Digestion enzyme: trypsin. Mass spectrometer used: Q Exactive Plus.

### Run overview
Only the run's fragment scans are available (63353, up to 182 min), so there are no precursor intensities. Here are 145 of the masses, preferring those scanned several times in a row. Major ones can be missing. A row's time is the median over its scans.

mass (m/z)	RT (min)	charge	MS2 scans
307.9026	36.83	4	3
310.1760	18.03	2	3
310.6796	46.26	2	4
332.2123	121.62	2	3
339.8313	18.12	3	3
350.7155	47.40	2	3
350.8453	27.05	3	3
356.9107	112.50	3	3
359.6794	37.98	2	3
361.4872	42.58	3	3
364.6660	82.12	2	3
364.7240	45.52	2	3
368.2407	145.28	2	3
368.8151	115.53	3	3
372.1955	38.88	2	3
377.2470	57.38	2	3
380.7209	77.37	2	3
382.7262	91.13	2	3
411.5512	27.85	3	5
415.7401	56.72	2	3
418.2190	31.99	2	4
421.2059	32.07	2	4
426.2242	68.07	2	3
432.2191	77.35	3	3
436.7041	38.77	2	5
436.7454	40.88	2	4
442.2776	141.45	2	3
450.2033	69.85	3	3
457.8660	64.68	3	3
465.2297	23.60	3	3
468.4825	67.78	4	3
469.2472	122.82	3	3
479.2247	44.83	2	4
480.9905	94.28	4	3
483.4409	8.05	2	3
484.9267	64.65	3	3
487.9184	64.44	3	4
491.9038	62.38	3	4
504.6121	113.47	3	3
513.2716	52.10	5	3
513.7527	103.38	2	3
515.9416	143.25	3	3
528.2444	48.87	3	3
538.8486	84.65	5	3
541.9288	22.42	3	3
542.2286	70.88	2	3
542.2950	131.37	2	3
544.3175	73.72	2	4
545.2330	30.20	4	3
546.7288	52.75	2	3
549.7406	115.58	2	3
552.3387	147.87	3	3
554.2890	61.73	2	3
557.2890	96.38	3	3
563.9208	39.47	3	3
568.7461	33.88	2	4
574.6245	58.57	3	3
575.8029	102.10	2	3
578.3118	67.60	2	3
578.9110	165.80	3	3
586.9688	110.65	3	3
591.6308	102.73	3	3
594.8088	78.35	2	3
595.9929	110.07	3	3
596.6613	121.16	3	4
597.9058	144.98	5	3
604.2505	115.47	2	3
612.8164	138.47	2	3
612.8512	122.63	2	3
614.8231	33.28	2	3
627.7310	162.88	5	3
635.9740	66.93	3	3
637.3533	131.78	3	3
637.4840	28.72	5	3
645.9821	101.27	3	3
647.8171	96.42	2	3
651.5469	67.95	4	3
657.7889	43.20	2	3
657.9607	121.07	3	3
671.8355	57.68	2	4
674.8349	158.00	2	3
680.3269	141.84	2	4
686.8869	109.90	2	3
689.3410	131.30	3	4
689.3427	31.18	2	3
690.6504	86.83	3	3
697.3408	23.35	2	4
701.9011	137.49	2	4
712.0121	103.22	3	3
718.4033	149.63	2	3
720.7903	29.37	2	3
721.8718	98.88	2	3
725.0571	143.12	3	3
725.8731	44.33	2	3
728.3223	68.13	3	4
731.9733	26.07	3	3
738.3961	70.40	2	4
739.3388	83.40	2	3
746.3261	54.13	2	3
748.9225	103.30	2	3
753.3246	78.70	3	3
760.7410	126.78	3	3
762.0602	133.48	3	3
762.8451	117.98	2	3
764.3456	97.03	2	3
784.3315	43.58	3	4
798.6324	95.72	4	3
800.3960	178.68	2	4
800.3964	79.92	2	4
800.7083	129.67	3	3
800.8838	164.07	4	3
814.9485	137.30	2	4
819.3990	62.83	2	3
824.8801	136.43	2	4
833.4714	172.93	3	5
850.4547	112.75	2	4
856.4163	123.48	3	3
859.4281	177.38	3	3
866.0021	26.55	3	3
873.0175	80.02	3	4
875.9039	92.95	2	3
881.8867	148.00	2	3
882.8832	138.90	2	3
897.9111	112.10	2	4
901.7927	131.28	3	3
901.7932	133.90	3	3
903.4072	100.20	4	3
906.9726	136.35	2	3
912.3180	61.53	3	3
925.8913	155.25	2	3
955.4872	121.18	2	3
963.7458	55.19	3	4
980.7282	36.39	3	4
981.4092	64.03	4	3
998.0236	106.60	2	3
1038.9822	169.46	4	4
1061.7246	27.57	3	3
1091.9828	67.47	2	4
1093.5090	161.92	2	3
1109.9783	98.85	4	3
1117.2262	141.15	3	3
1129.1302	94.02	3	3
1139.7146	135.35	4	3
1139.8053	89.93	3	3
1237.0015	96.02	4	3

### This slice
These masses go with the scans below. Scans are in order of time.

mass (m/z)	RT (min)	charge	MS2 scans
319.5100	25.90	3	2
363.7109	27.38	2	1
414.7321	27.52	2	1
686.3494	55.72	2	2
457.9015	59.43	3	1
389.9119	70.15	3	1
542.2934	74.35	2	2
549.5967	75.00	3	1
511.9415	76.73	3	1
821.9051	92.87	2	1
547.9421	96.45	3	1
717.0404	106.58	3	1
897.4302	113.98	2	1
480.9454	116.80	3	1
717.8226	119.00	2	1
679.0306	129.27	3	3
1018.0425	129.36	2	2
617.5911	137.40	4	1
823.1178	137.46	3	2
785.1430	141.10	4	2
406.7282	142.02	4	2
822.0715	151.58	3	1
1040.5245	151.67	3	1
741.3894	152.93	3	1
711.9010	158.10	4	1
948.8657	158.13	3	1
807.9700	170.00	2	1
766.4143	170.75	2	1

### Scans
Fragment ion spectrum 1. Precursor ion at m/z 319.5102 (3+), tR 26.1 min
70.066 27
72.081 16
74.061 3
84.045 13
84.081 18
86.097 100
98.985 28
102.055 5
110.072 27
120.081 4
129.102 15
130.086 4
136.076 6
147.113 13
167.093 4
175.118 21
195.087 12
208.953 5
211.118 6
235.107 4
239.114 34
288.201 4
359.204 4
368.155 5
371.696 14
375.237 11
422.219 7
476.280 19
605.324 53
Best candidate: LTHETSIR 99%
Peak annotations: 74.06 imm. T, 84.05 imm. E-H2O, 86.10 imm. L/I, 102.06 imm. E, 110.07 imm. H, 175.12 y1, 211.12 TH-CO internal, 239.11 TH internal, 288.20 y2, 368.16 THE internal, 371.70 y6²⁺, 375.24 y3, 422.22 y7²⁺, 476.28 y4, 605.32 y5

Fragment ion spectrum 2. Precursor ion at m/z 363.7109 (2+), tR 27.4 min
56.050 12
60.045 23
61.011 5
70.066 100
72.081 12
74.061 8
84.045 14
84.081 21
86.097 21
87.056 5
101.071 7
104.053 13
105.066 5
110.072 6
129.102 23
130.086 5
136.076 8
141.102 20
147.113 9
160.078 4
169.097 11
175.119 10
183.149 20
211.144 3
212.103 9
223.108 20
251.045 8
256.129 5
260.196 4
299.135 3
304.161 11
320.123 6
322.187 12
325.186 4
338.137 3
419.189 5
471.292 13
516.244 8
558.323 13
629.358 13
Best candidate: PASPNLK 98%
Peak annotations: 60.05 imm. S, 70.07 imm. P, 84.08 imm. K-NH3, 86.10 imm. L/I, 87.06 imm. N, 129.10 y1-H2O, 130.09 y1-NH3, 141.10 a2, 147.11 y1, 169.10 b2, 212.10 PN internal, 256.13 b3, 260.20 y2, 299.14 SPN internal, 325.19 PNL internal, 471.29 y4, 558.32 y5, 629.36 y6

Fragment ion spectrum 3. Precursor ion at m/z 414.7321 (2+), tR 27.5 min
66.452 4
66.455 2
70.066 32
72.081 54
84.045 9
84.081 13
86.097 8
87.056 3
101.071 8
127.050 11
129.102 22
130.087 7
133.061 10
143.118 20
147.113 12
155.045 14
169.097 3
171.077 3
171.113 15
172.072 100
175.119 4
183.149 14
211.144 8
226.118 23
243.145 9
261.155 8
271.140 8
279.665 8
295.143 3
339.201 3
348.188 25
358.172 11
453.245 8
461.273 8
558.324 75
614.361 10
Best candidate: GNVPISNK 99%
Peak annotations: 70.07 imm. P, 72.08 imm. V, 84.08 imm. K-NH3, 86.10 imm. L/I, 87.06 imm. N, 129.10 y1-H2O, 130.09 y1-NH3, 147.11 y1, 155.05 b2-NH3, 172.07 b2, 183.15 PI-CO internal, 211.14 PI internal, 243.15 a3, 261.16 y2, 271.14 b3, 279.67 y5²⁺, 348.19 y3, 461.27 y4, 558.32 y5

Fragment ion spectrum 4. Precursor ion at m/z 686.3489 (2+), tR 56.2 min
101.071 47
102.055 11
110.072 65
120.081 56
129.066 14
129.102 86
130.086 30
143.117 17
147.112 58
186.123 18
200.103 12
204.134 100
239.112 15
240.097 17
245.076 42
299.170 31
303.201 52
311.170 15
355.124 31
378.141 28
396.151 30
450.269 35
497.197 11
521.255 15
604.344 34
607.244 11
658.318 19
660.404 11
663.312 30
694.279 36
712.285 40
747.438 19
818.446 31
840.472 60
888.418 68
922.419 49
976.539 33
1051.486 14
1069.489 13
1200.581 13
Best candidate: EEHTQSPIFVGK 50%; or EEHTQSPLFVGK 50%
Peak annotations, taking the likeliest candidate: 101.07 imm. Q, 102.06 a1, 110.07 imm. H, 120.08 imm. F, 129.10 y1-H2O, 130.09 y1-NH3, 147.11 y1, 186.12 y2-H2O, 204.13 y2, 239.11 HT internal, 303.20 y3, 378.14 b3-H2O, 396.15 b3, 450.27 y4, 497.20 b4, 607.24 b5-H2O, 660.40 y6, 694.28 b6-H2O, 712.29 b6, 747.44 y7, 922.42 b8, 976.54 y9, 1051.49 b9-H2O, 1069.49 b9

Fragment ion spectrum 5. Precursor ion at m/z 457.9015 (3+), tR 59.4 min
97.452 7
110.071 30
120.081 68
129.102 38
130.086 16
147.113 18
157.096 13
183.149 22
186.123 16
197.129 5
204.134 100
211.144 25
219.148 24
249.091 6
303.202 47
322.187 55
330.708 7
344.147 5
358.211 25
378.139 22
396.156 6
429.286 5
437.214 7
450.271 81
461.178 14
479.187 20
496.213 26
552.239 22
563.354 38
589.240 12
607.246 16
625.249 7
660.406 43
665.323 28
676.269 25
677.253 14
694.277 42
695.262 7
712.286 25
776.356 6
Best candidate: EEHTQSPIFVGK 50%; or EEHTQSPLFVGK 50%
Peak annotations, taking the likeliest candidate: 110.07 imm. H, 120.08 imm. F, 129.10 y1-H2O, 130.09 y1-NH3, 147.11 y1, 157.10 VG internal, 183.15 PI-CO internal, 186.12 y2-H2O, 204.13 y2, 211.14 PI internal, 303.20 y3, 330.71 y6²⁺, 358.21 PIF internal, 378.14 b3-H2O, 450.27 y4, 479.19 b4-H2O, 496.21 EHTQ internal, 563.35 y5, 607.25 b5-H2O, 660.41 y6, 694.28 b6-H2O, 695.26 b6-NH3, 712.29 b6

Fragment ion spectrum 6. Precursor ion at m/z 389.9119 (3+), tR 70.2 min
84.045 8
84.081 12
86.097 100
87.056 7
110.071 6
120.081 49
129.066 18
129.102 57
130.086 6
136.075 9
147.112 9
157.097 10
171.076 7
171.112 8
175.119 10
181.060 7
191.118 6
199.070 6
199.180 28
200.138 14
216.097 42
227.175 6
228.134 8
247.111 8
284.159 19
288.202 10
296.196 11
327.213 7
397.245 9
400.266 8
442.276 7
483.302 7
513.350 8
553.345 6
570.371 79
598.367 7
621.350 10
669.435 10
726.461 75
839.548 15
Best candidate: TNIIGVGIRPK 99%
Peak annotations: 84.08 imm. K-NH3, 86.10 imm. L/I, 87.06 imm. N, 129.10 y1-H2O, 130.09 y1-NH3, 147.11 y1, 157.10 GV internal, 171.11 IG internal, 199.07 b2-NH3, 199.18 II-CO internal, 200.14 NI-CO internal, 216.10 b2, 227.18 II internal, 228.13 NI internal, 327.21 GIR internal, 400.27 y3, 513.35 y4, 553.35 y5-NH3, 570.37 y5, 669.44 y6, 726.46 y7, 839.55 y8

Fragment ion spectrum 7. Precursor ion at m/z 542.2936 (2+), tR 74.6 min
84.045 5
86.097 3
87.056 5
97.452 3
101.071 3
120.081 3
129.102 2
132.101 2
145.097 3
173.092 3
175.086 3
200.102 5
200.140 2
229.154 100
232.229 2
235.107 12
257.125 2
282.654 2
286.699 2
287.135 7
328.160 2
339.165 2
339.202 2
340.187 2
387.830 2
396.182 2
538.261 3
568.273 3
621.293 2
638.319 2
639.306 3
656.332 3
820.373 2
Best candidate: TANLGAGAAQPL 80%
Peak annotations: 84.05 imm. Q-NH3, 86.10 imm. L/I, 87.06 imm. N, 101.07 imm. Q, 132.10 y1, 145.10 a2, 173.09 b2, 200.10 AQ internal, 229.15 y2, 257.13 GAGA internal, 287.14 b3, 328.16 GAAQ internal, 339.20 y3-H2O, 340.19 y3-NH3, 568.27 b7-NH3, 638.32 b8-H2O, 639.31 b8-NH3, 656.33 b8

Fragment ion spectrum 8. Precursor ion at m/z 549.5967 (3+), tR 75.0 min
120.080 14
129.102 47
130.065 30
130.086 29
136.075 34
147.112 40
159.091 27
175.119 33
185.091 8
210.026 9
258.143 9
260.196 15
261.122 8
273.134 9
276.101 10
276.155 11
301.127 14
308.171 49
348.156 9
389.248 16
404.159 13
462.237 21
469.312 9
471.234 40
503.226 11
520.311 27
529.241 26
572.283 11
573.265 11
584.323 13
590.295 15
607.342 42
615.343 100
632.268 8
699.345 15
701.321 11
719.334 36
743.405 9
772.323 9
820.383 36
Best candidate: AVHYLDQTEQWEK 99%
Peak annotations: 129.10 y1-H2O, 130.09 y1-NH3, 136.08 imm. Y, 147.11 y1, 159.09 imm. W, 258.14 y2-H2O, 273.13 HY-CO internal, 276.16 y2, 301.13 HY internal, 308.17 b3, 462.24 y3, 471.23 b4, 529.24 HYLD internal, 572.28 y4-H2O, 573.27 y4-NH3, 584.32 b5, 590.30 y4, 699.35 b6, 701.32 y5-H2O, 719.33 y5, 820.38 y6

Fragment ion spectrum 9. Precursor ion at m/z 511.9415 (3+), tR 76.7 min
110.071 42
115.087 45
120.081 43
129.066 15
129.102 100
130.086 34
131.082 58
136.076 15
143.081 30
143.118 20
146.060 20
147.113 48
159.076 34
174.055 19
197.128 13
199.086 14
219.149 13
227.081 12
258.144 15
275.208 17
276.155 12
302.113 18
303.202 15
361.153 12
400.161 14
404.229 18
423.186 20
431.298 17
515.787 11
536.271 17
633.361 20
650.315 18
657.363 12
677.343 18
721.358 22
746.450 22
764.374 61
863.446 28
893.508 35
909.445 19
Best candidate: AAVPSIKFCLDNGAK 50%
Peak annotations: 115.09 a2, 120.08 imm. F, 129.10 y1-H2O, 130.09 y1-NH3, 143.08 b2, 147.11 y1, 258.14 y3-NH3, 515.79 b10²⁺, 650.32 b13-NH3²⁺

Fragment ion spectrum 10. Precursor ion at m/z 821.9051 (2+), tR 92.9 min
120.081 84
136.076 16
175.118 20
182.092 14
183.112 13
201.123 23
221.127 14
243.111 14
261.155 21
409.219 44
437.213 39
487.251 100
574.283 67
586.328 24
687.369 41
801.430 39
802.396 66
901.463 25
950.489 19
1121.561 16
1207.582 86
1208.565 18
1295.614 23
Best candidate: VTFSSGYVN(+0.98)LSPENK 99%
Peak annotations: 120.08 imm. F, 136.08 imm. Y, 183.11 b2-H2O, 201.12 b2, 261.16 y2, 487.25 y4, 574.28 y5, 687.37 y6, 802.40 y7, 901.46 y8, 1121.56 y10, 1208.57 y11, 1295.61 y12

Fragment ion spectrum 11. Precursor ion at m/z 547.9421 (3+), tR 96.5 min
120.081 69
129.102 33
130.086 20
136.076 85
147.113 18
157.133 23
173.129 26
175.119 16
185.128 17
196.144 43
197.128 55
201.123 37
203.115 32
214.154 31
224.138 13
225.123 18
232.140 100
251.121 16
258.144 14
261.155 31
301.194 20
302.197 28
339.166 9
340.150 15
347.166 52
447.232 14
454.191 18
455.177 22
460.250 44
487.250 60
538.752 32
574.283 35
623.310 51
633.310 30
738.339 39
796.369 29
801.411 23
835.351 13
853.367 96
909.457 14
Relative to scan 10, the neutral mass is about 0.99 Da lighter. The peaks in common include that scan's b2, y2, y4 and y5. Shifted by that mass: scan 10's y7 to 801.41.
Best candidate: VTFSSGYVNLSPENK 90%
Peak annotations: 120.08 imm. F, 129.10 y1-H2O, 130.09 y1-NH3, 136.08 imm. Y, 147.11 y1, 173.13 a2, 201.12 b2, 261.16 y2, 487.25 y4, 574.28 y5, 801.41 y7

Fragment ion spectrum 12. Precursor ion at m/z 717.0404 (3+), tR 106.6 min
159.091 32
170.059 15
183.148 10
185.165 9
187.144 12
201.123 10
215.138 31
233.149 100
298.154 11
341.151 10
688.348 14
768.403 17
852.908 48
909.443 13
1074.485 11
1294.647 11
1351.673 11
Best candidate: LGYSPLHQAAQQGHTDIVTL 90%
Peak annotations: 201.12 VT internal, 215.14 y2-H2O, 233.15 y2, 768.40 b7, 852.91 b16²⁺, 909.44 b17²⁺, 1294.65 b12, 1351.67 b13

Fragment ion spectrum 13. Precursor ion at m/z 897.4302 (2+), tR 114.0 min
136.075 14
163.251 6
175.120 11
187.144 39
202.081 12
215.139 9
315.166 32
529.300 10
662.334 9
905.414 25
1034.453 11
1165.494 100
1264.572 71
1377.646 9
Best candidate: TLSNLVMENEELNMR at M+1 99%
Peak annotations: 175.12 y1, 187.14 a2, 202.08 SN internal, 215.14 b2, 315.17 LSN internal, 529.30 b5, 662.33 y5, 905.41 y7, 1034.45 y8, 1165.49 y9, 1264.57 y10, 1377.65 y11

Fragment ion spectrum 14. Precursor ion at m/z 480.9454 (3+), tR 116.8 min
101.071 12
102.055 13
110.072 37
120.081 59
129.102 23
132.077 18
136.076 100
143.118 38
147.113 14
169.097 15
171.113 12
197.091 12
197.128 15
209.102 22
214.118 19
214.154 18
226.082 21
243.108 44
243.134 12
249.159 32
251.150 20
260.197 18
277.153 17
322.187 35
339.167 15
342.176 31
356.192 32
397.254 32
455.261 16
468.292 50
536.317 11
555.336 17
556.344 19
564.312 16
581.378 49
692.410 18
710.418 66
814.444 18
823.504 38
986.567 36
Best candidate: VNQLYLEIAHLK 99%
Peak annotations: 101.07 imm. Q, 102.06 imm. E, 110.07 imm. H, 129.10 y1-H2O, 136.08 imm. Y, 147.11 y1, 197.09 b2-NH3, 209.10 AH internal, 214.12 b2, 243.11 NQ internal, 243.13 LE internal, 249.16 LY-CO internal, 251.15 HL internal, 260.20 y2, 277.15 LY internal, 322.19 IAH internal, 342.18 b3, 356.19 NQL internal, 397.25 y3, 455.26 b4, 468.29 y4, 581.38 y5, 692.41 y6-H2O, 710.42 y6, 823.50 y7, 986.57 y8

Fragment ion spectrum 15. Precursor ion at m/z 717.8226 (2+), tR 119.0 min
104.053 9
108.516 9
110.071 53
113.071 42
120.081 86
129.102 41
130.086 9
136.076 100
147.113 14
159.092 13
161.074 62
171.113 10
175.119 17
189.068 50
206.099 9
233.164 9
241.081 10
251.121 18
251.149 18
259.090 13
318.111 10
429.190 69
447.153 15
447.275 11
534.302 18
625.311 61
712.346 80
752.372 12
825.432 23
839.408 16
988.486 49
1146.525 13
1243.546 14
Best candidate: GMEEYLSPVHLC(+57.02) 99%
Peak annotations: 104.05 imm. M, 110.07 imm. H, 136.08 imm. Y, 161.07 a2, 189.07 b2, 241.08 EE-H2O internal, 251.15 HL internal, 259.09 EE internal, 318.11 b3, 429.19 y3, 447.15 b4, 625.31 y5, 712.35 y6, 825.43 y7, 988.49 y8

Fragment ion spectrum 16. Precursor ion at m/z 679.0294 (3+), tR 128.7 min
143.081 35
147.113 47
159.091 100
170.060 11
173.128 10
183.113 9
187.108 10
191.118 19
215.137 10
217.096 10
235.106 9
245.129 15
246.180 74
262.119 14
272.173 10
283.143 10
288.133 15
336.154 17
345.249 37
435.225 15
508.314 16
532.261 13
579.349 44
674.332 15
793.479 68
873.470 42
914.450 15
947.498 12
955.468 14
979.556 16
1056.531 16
Best candidate: AAFNNRPPSTWLTAYVVK 99%
Peak annotations: 143.08 b2, 147.11 y1, 159.09 imm. W, 173.13 y3²⁺, 215.14 LT internal, 235.11 AY internal, 246.18 y2, 262.12 FN internal, 288.13 TW internal, 336.15 TAY internal, 345.25 y3, 435.23 TAYV internal, 508.31 y4, 532.26 FNNR internal, 579.35 y5, 674.33 b6, 793.48 y7, 873.47 y15²⁺, 955.47 b9, 979.56 y8, 1056.53 b10

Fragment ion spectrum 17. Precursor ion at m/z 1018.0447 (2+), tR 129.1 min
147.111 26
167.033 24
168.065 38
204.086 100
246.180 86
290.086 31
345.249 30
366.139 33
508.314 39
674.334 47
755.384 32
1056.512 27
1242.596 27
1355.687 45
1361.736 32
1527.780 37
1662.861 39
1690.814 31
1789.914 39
The same neutral mass as scan 16, in a different charge state and at about the same time. Recurring here: that scan's b6, b10, y1, y2, y3 and y4.
Best candidate: AAFNNRPPSTWLTAYVVK 90%
Peak annotations: 147.11 y1, 246.18 y2, 345.25 y3, 508.31 y4, 674.33 b6, 755.38 b14-H2O²⁺, 1056.51 b10, 1242.60 b11, 1355.69 b12, 1361.74 y12, 1527.78 b14, 1690.81 b15, 1789.91 b16

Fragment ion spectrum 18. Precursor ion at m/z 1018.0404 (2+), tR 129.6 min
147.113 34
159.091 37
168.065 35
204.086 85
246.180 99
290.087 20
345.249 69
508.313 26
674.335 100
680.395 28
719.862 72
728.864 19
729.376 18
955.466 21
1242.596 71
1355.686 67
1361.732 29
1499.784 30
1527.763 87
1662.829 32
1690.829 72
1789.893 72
Same neutral mass as scan 16, at another charge. Shared peaks include scan 16's b6, b9, y1, y2, y3 and y4.
Best candidate: AAFNNRPPSTWLTAYVVK 99%
Peak annotations: 147.11 y1, 159.09 imm. W, 246.18 y2, 345.25 y3, 508.31 y4, 674.34 b6, 680.40 y6, 719.86 b13-H2O²⁺, 728.86 b13²⁺, 955.47 b9, 1242.60 b11, 1355.69 b12, 1361.73 y12, 1527.76 b14, 1662.83 a15, 1690.83 b15, 1789.89 b16

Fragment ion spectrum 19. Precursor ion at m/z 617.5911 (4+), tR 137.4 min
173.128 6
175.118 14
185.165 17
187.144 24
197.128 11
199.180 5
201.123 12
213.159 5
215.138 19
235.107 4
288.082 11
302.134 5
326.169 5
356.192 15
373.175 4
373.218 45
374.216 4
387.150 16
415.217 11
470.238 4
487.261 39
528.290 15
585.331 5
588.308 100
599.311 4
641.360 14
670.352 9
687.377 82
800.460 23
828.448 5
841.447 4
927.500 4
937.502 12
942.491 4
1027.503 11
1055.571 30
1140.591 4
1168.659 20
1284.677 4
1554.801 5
Best candidate: LTEAIGKDVQIVGDDLLVTNPTR 99%
Peak annotations: 173.13 VT-CO internal, 175.12 y1, 185.17 IV-CO internal, 187.14 a2, 197.13 b2-H2O, 201.12 VT internal, 213.16 IV internal, 215.14 b2, 288.08 GDD internal, 302.13 TEA internal, 326.17 b3-H2O, 356.19 y3-NH3, 373.22 y3, 387.15 VGDD internal, 415.22 b4, 470.24 y4-NH3, 487.26 y4, 528.29 b10²⁺, 588.31 y5, 670.35 y6-NH3, 687.38 y6, 800.46 y7, 828.45 b8, 1055.57 b10, 1168.66 b11, 1554.80 b15

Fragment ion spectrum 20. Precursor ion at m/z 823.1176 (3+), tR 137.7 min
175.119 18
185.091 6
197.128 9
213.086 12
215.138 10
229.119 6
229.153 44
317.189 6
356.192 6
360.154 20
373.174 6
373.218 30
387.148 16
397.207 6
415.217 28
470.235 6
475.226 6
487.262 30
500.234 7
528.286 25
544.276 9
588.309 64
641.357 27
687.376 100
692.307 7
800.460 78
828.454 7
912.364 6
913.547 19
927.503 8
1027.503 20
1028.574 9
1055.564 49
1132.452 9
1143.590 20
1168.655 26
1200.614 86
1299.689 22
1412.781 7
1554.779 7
The same neutral mass as scan 19, in a different charge state and at about the same time. Shared peaks include scan 19's b11, b15, y1, y3, y4, y5, y6 and y7.
Best candidate: LTEAIGKDVQIVGDDLLVTNPTR 99%
Peak annotations: 175.12 y1, 197.13 b2-H2O, 215.14 b2, 229.12 DL internal, 356.19 y3-NH3, 373.22 y3, 387.15 VGDD internal, 397.21 b4-H2O, 415.22 b4, 470.24 y4-NH3, 487.26 y4, 528.29 b10²⁺, 588.31 y5, 687.38 y6, 800.46 y7, 828.45 b8, 913.55 y8, 927.50 b9, 1028.57 y9, 1055.56 b10, 1143.59 y10, 1168.66 b11, 1200.61 y11, 1299.69 y12, 1412.78 y13, 1554.78 b15

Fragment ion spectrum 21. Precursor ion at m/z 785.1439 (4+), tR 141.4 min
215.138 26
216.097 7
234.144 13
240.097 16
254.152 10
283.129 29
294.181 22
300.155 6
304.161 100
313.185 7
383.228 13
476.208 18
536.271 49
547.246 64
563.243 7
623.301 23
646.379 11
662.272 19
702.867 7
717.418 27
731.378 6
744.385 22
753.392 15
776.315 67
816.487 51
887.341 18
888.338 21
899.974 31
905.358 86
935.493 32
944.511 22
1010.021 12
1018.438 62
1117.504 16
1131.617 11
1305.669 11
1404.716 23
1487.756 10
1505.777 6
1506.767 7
Best candidate: TILQM(+15.99)SLDHHIVTPLTAMVIENDAGDER at M+2 75%; or TILQMSLDH(+15.99)HIVTPLTAMVIENDAGDER at M+2 5%; or TILQMSLDHH(+15.99)IVTPLTAMVIENDAGDER at M+2 5%
Peak annotations, taking the likeliest candidate: 215.14 b2, 304.16 y2, 383.23 PLTA internal, 476.21 y4, 547.25 y5, 662.27 y6, 702.87 b12²⁺, 744.39 b13-H2O²⁺, 753.39 b13²⁺, 776.32 y7, 887.34 y8-H2O, 888.34 y8-NH3, 899.97 b16-H2O²⁺, 905.36 y8, 935.49 b17-H2O²⁺, 1010.02 b18²⁺, 1018.44 y9, 1117.50 y10, 1305.67 b11, 1404.72 b12, 1487.76 b13-H2O, 1505.78 b13

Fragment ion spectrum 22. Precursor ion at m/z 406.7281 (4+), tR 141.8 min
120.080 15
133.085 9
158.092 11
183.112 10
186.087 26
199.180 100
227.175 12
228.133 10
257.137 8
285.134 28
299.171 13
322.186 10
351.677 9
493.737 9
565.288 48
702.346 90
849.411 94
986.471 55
Best candidate: LLLNAIHFHGFWR 90%
Peak annotations: 120.08 imm. F, 158.09 y1-NH3, 186.09 NA internal, 199.18 a2, 227.18 b2, 228.13 LN internal, 285.13 HF internal, 299.17 LNA internal, 322.19 AIH internal, 351.68 y5²⁺, 493.74 y7²⁺, 565.29 y4, 702.35 y5, 849.41 y6, 986.47 y7

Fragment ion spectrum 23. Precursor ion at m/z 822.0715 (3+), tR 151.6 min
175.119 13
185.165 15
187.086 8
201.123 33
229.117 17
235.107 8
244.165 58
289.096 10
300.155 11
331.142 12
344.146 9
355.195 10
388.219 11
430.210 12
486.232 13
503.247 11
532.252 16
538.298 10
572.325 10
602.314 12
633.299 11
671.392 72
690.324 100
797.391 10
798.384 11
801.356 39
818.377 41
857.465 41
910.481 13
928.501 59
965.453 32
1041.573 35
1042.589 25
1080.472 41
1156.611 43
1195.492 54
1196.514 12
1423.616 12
Best candidate: KLAGAMVWALDLDDFQGTC(+57.02)QPK 99%
Peak annotations: 201.12 LD-CO internal, 229.12 LD internal, 244.17 y2, 289.10 C(+57.02)Q internal, 300.16 ALD internal, 331.14 AGAM internal, 355.20 y3-NH3, 486.23 WALD internal, 532.25 y4, 572.33 b6, 633.30 y5, 671.39 b7, 690.32 y6, 801.36 y7-NH3, 818.38 y7, 857.47 b8, 910.48 b9-H2O, 928.50 b9, 965.45 y8, 1041.57 b10, 1080.47 y9, 1156.61 b11, 1195.49 y10, 1423.62 y12

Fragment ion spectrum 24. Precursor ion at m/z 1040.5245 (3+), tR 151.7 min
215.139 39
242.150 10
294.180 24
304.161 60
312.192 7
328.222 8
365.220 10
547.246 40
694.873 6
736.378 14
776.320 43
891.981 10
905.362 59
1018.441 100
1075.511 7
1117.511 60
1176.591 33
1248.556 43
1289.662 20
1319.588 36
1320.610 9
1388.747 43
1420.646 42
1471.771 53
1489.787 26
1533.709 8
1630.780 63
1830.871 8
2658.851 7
Best candidate: TILQMSLDHHIVTPLTAMVIENDAGDER 99%
Peak annotations: 215.14 b2, 242.15 LQ internal, 294.18 TPL-H2O internal, 304.16 y2, 312.19 TPL internal, 328.22 b3, 547.25 y5, 694.87 b12²⁺, 736.38 b13-H2O²⁺, 776.32 y7, 891.98 b16-H2O²⁺, 905.36 y8, 1018.44 y9, 1117.51 y10, 1176.59 b10, 1248.56 y11, 1289.66 b11, 1319.59 y12, 1388.75 b12, 1420.65 y13, 1471.77 b13-H2O, 1489.79 b13, 1533.71 y14, 1630.78 y15, 1830.87 y17

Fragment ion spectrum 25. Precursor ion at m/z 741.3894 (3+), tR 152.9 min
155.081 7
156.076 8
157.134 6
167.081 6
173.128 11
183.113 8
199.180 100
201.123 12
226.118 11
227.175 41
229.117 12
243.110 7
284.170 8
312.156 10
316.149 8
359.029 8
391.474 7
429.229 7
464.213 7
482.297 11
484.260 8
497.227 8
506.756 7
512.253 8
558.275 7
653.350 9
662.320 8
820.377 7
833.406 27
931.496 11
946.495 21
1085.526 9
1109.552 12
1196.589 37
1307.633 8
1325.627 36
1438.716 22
Best candidate: IIESLDLLESYLSENNNKK 90%
Peak annotations: 173.13 SL-CO internal, 183.11 SL-H2O internal, 199.18 a2, 201.12 SL internal, 227.18 b2, 229.12 LD internal, 316.15 SLD internal, 653.35 b6-H2O, 833.41 y7, 946.50 y8, 1109.55 y9, 1196.59 y10, 1307.63 y11-H2O, 1325.63 y11, 1438.72 y12

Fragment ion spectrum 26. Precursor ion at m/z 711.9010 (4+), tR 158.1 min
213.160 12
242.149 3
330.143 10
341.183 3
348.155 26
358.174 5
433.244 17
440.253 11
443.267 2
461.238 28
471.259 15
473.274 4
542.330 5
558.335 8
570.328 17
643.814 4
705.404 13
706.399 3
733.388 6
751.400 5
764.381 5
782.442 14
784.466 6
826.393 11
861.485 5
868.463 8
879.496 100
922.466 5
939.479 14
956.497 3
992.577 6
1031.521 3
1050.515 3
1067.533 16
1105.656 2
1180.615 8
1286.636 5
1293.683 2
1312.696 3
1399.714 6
Best candidate: VIPSYIPDKLEENIQLIPPYLVYK 60%
Peak annotations: 213.16 b2, 330.14 PSY-H2O internal, 341.18 PDK internal, 348.16 PSY internal, 358.17 PPY internal, 440.25 y7²⁺, 461.24 IPSY internal, 471.26 IPPY internal, 473.27 PYLV internal, 570.33 PPYLV internal, 733.39 PPYLVY internal, 782.44 y6, 879.50 y7, 992.58 y8, 1105.66 y9

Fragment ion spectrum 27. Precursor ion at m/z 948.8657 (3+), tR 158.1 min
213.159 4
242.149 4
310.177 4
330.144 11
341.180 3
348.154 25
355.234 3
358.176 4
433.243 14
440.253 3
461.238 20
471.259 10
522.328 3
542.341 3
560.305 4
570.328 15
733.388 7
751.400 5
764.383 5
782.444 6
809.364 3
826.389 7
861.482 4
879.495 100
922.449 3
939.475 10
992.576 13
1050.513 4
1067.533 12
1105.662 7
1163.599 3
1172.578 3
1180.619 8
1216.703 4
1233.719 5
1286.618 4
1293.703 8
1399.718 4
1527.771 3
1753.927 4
Best candidate: VIPSYIPDKLEENIQLIPPYLVYK 90%
Peak annotations: 213.16 b2, 242.15 IQ internal, 310.18 y2, 330.14 PSY-H2O internal, 341.18 PDK internal, 348.15 PSY internal, 355.23 IQL internal, 358.18 PPY internal, 440.25 y7²⁺, 461.24 IPSY internal, 471.26 IPPY internal, 522.33 y4, 560.31 b5, 570.33 PPYLV internal, 733.39 PPYLVY internal, 782.44 y6, 879.50 y7, 992.58 y8, 1105.66 y9, 1216.70 y10-NH3, 1233.72 y10

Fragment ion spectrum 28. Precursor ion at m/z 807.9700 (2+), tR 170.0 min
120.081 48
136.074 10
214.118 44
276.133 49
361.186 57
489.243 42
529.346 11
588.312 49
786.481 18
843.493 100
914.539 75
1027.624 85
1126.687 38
Best candidate: (+43.01)-GLFQVLAGGTVLQLR 90%
Peak annotations: 120.08 imm. F, 214.12 b2, 276.13 FQ internal, 361.19 b3, 489.24 b4, 529.35 y4, 588.31 b5, 786.48 y7, 843.49 y8, 914.54 y9, 1027.62 y10, 1126.69 y11

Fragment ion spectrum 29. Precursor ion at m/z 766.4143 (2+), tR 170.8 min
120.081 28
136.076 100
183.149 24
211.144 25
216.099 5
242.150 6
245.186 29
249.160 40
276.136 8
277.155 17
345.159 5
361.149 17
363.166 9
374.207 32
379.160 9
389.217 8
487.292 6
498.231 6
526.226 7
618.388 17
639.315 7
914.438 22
Best candidate: YSQFIQFPIYLL 90%
Peak annotations: 120.08 imm. F, 136.08 imm. Y, 183.15 PI-CO internal, 211.14 PI internal, 216.10 SQ internal, 242.15 IQ internal, 245.19 y2, 249.16 IY-CO internal, 276.14 QF internal, 277.16 IY internal, 361.15 b3-H2O, 363.17 SQF internal, 374.21 PIY internal, 379.16 b3, 389.22 QFI internal, 487.29 PIYL internal, 498.23 a4, 526.23 b4, 618.39 y5, 639.32 b5, 914.44 b7

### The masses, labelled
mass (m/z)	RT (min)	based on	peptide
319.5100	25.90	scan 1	LTHETSIR
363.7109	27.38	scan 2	PASPNLK
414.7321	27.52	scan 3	GNVPISNK
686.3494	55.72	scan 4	EEHTQSPIFVGK (I or L uncertain)
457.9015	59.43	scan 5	EEHTQSPIFVGK (I or L uncertain)
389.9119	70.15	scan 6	TNIIGVGIRPK
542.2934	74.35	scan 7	TANLGAGAAQPL (uncertain)
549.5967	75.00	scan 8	AVHYLDQTEQWEK
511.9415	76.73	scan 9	AAVPSIKFCLDNGAK (only a guess)
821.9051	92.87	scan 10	VTFSSGYVN(+0.98)LSPENK
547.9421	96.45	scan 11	VTFSSGYVNLSPENK
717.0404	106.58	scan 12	LGYSPLHQAAQQGHTDIVTL
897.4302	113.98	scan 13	TLSNLVMENEELNMR at M+1
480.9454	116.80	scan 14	VNQLYLEIAHLK
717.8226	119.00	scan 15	GMEEYLSPVHLC(+57.02)
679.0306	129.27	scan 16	AAFNNRPPSTWLTAYVVK
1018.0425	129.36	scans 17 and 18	AAFNNRPPSTWLTAYVVK
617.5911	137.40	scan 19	LTEAIGKDVQIVGDDLLVTNPTR
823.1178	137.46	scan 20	LTEAIGKDVQIVGDDLLVTNPTR
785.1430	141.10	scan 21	TILQM(+15.99)SLDHHIVTPLTAMVIENDAGDER at M+2 (site uncertain)
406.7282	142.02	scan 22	LLLNAIHFHGFWR
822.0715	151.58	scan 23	KLAGAMVWALDLDDFQGTC(+57.02)QPK
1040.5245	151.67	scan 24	TILQMSLDHHIVTPLTAMVIENDAGDER
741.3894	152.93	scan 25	IIESLDLLESYLSENNNKK
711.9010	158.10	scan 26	VIPSYIPDKLEENIQLIPPYLVYK (uncertain)
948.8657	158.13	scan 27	VIPSYIPDKLEENIQLIPPYLVYK
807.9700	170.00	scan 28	(+43.01)-GLFQVLAGGTVLQLR
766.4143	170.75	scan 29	YSQFIQFPIYLL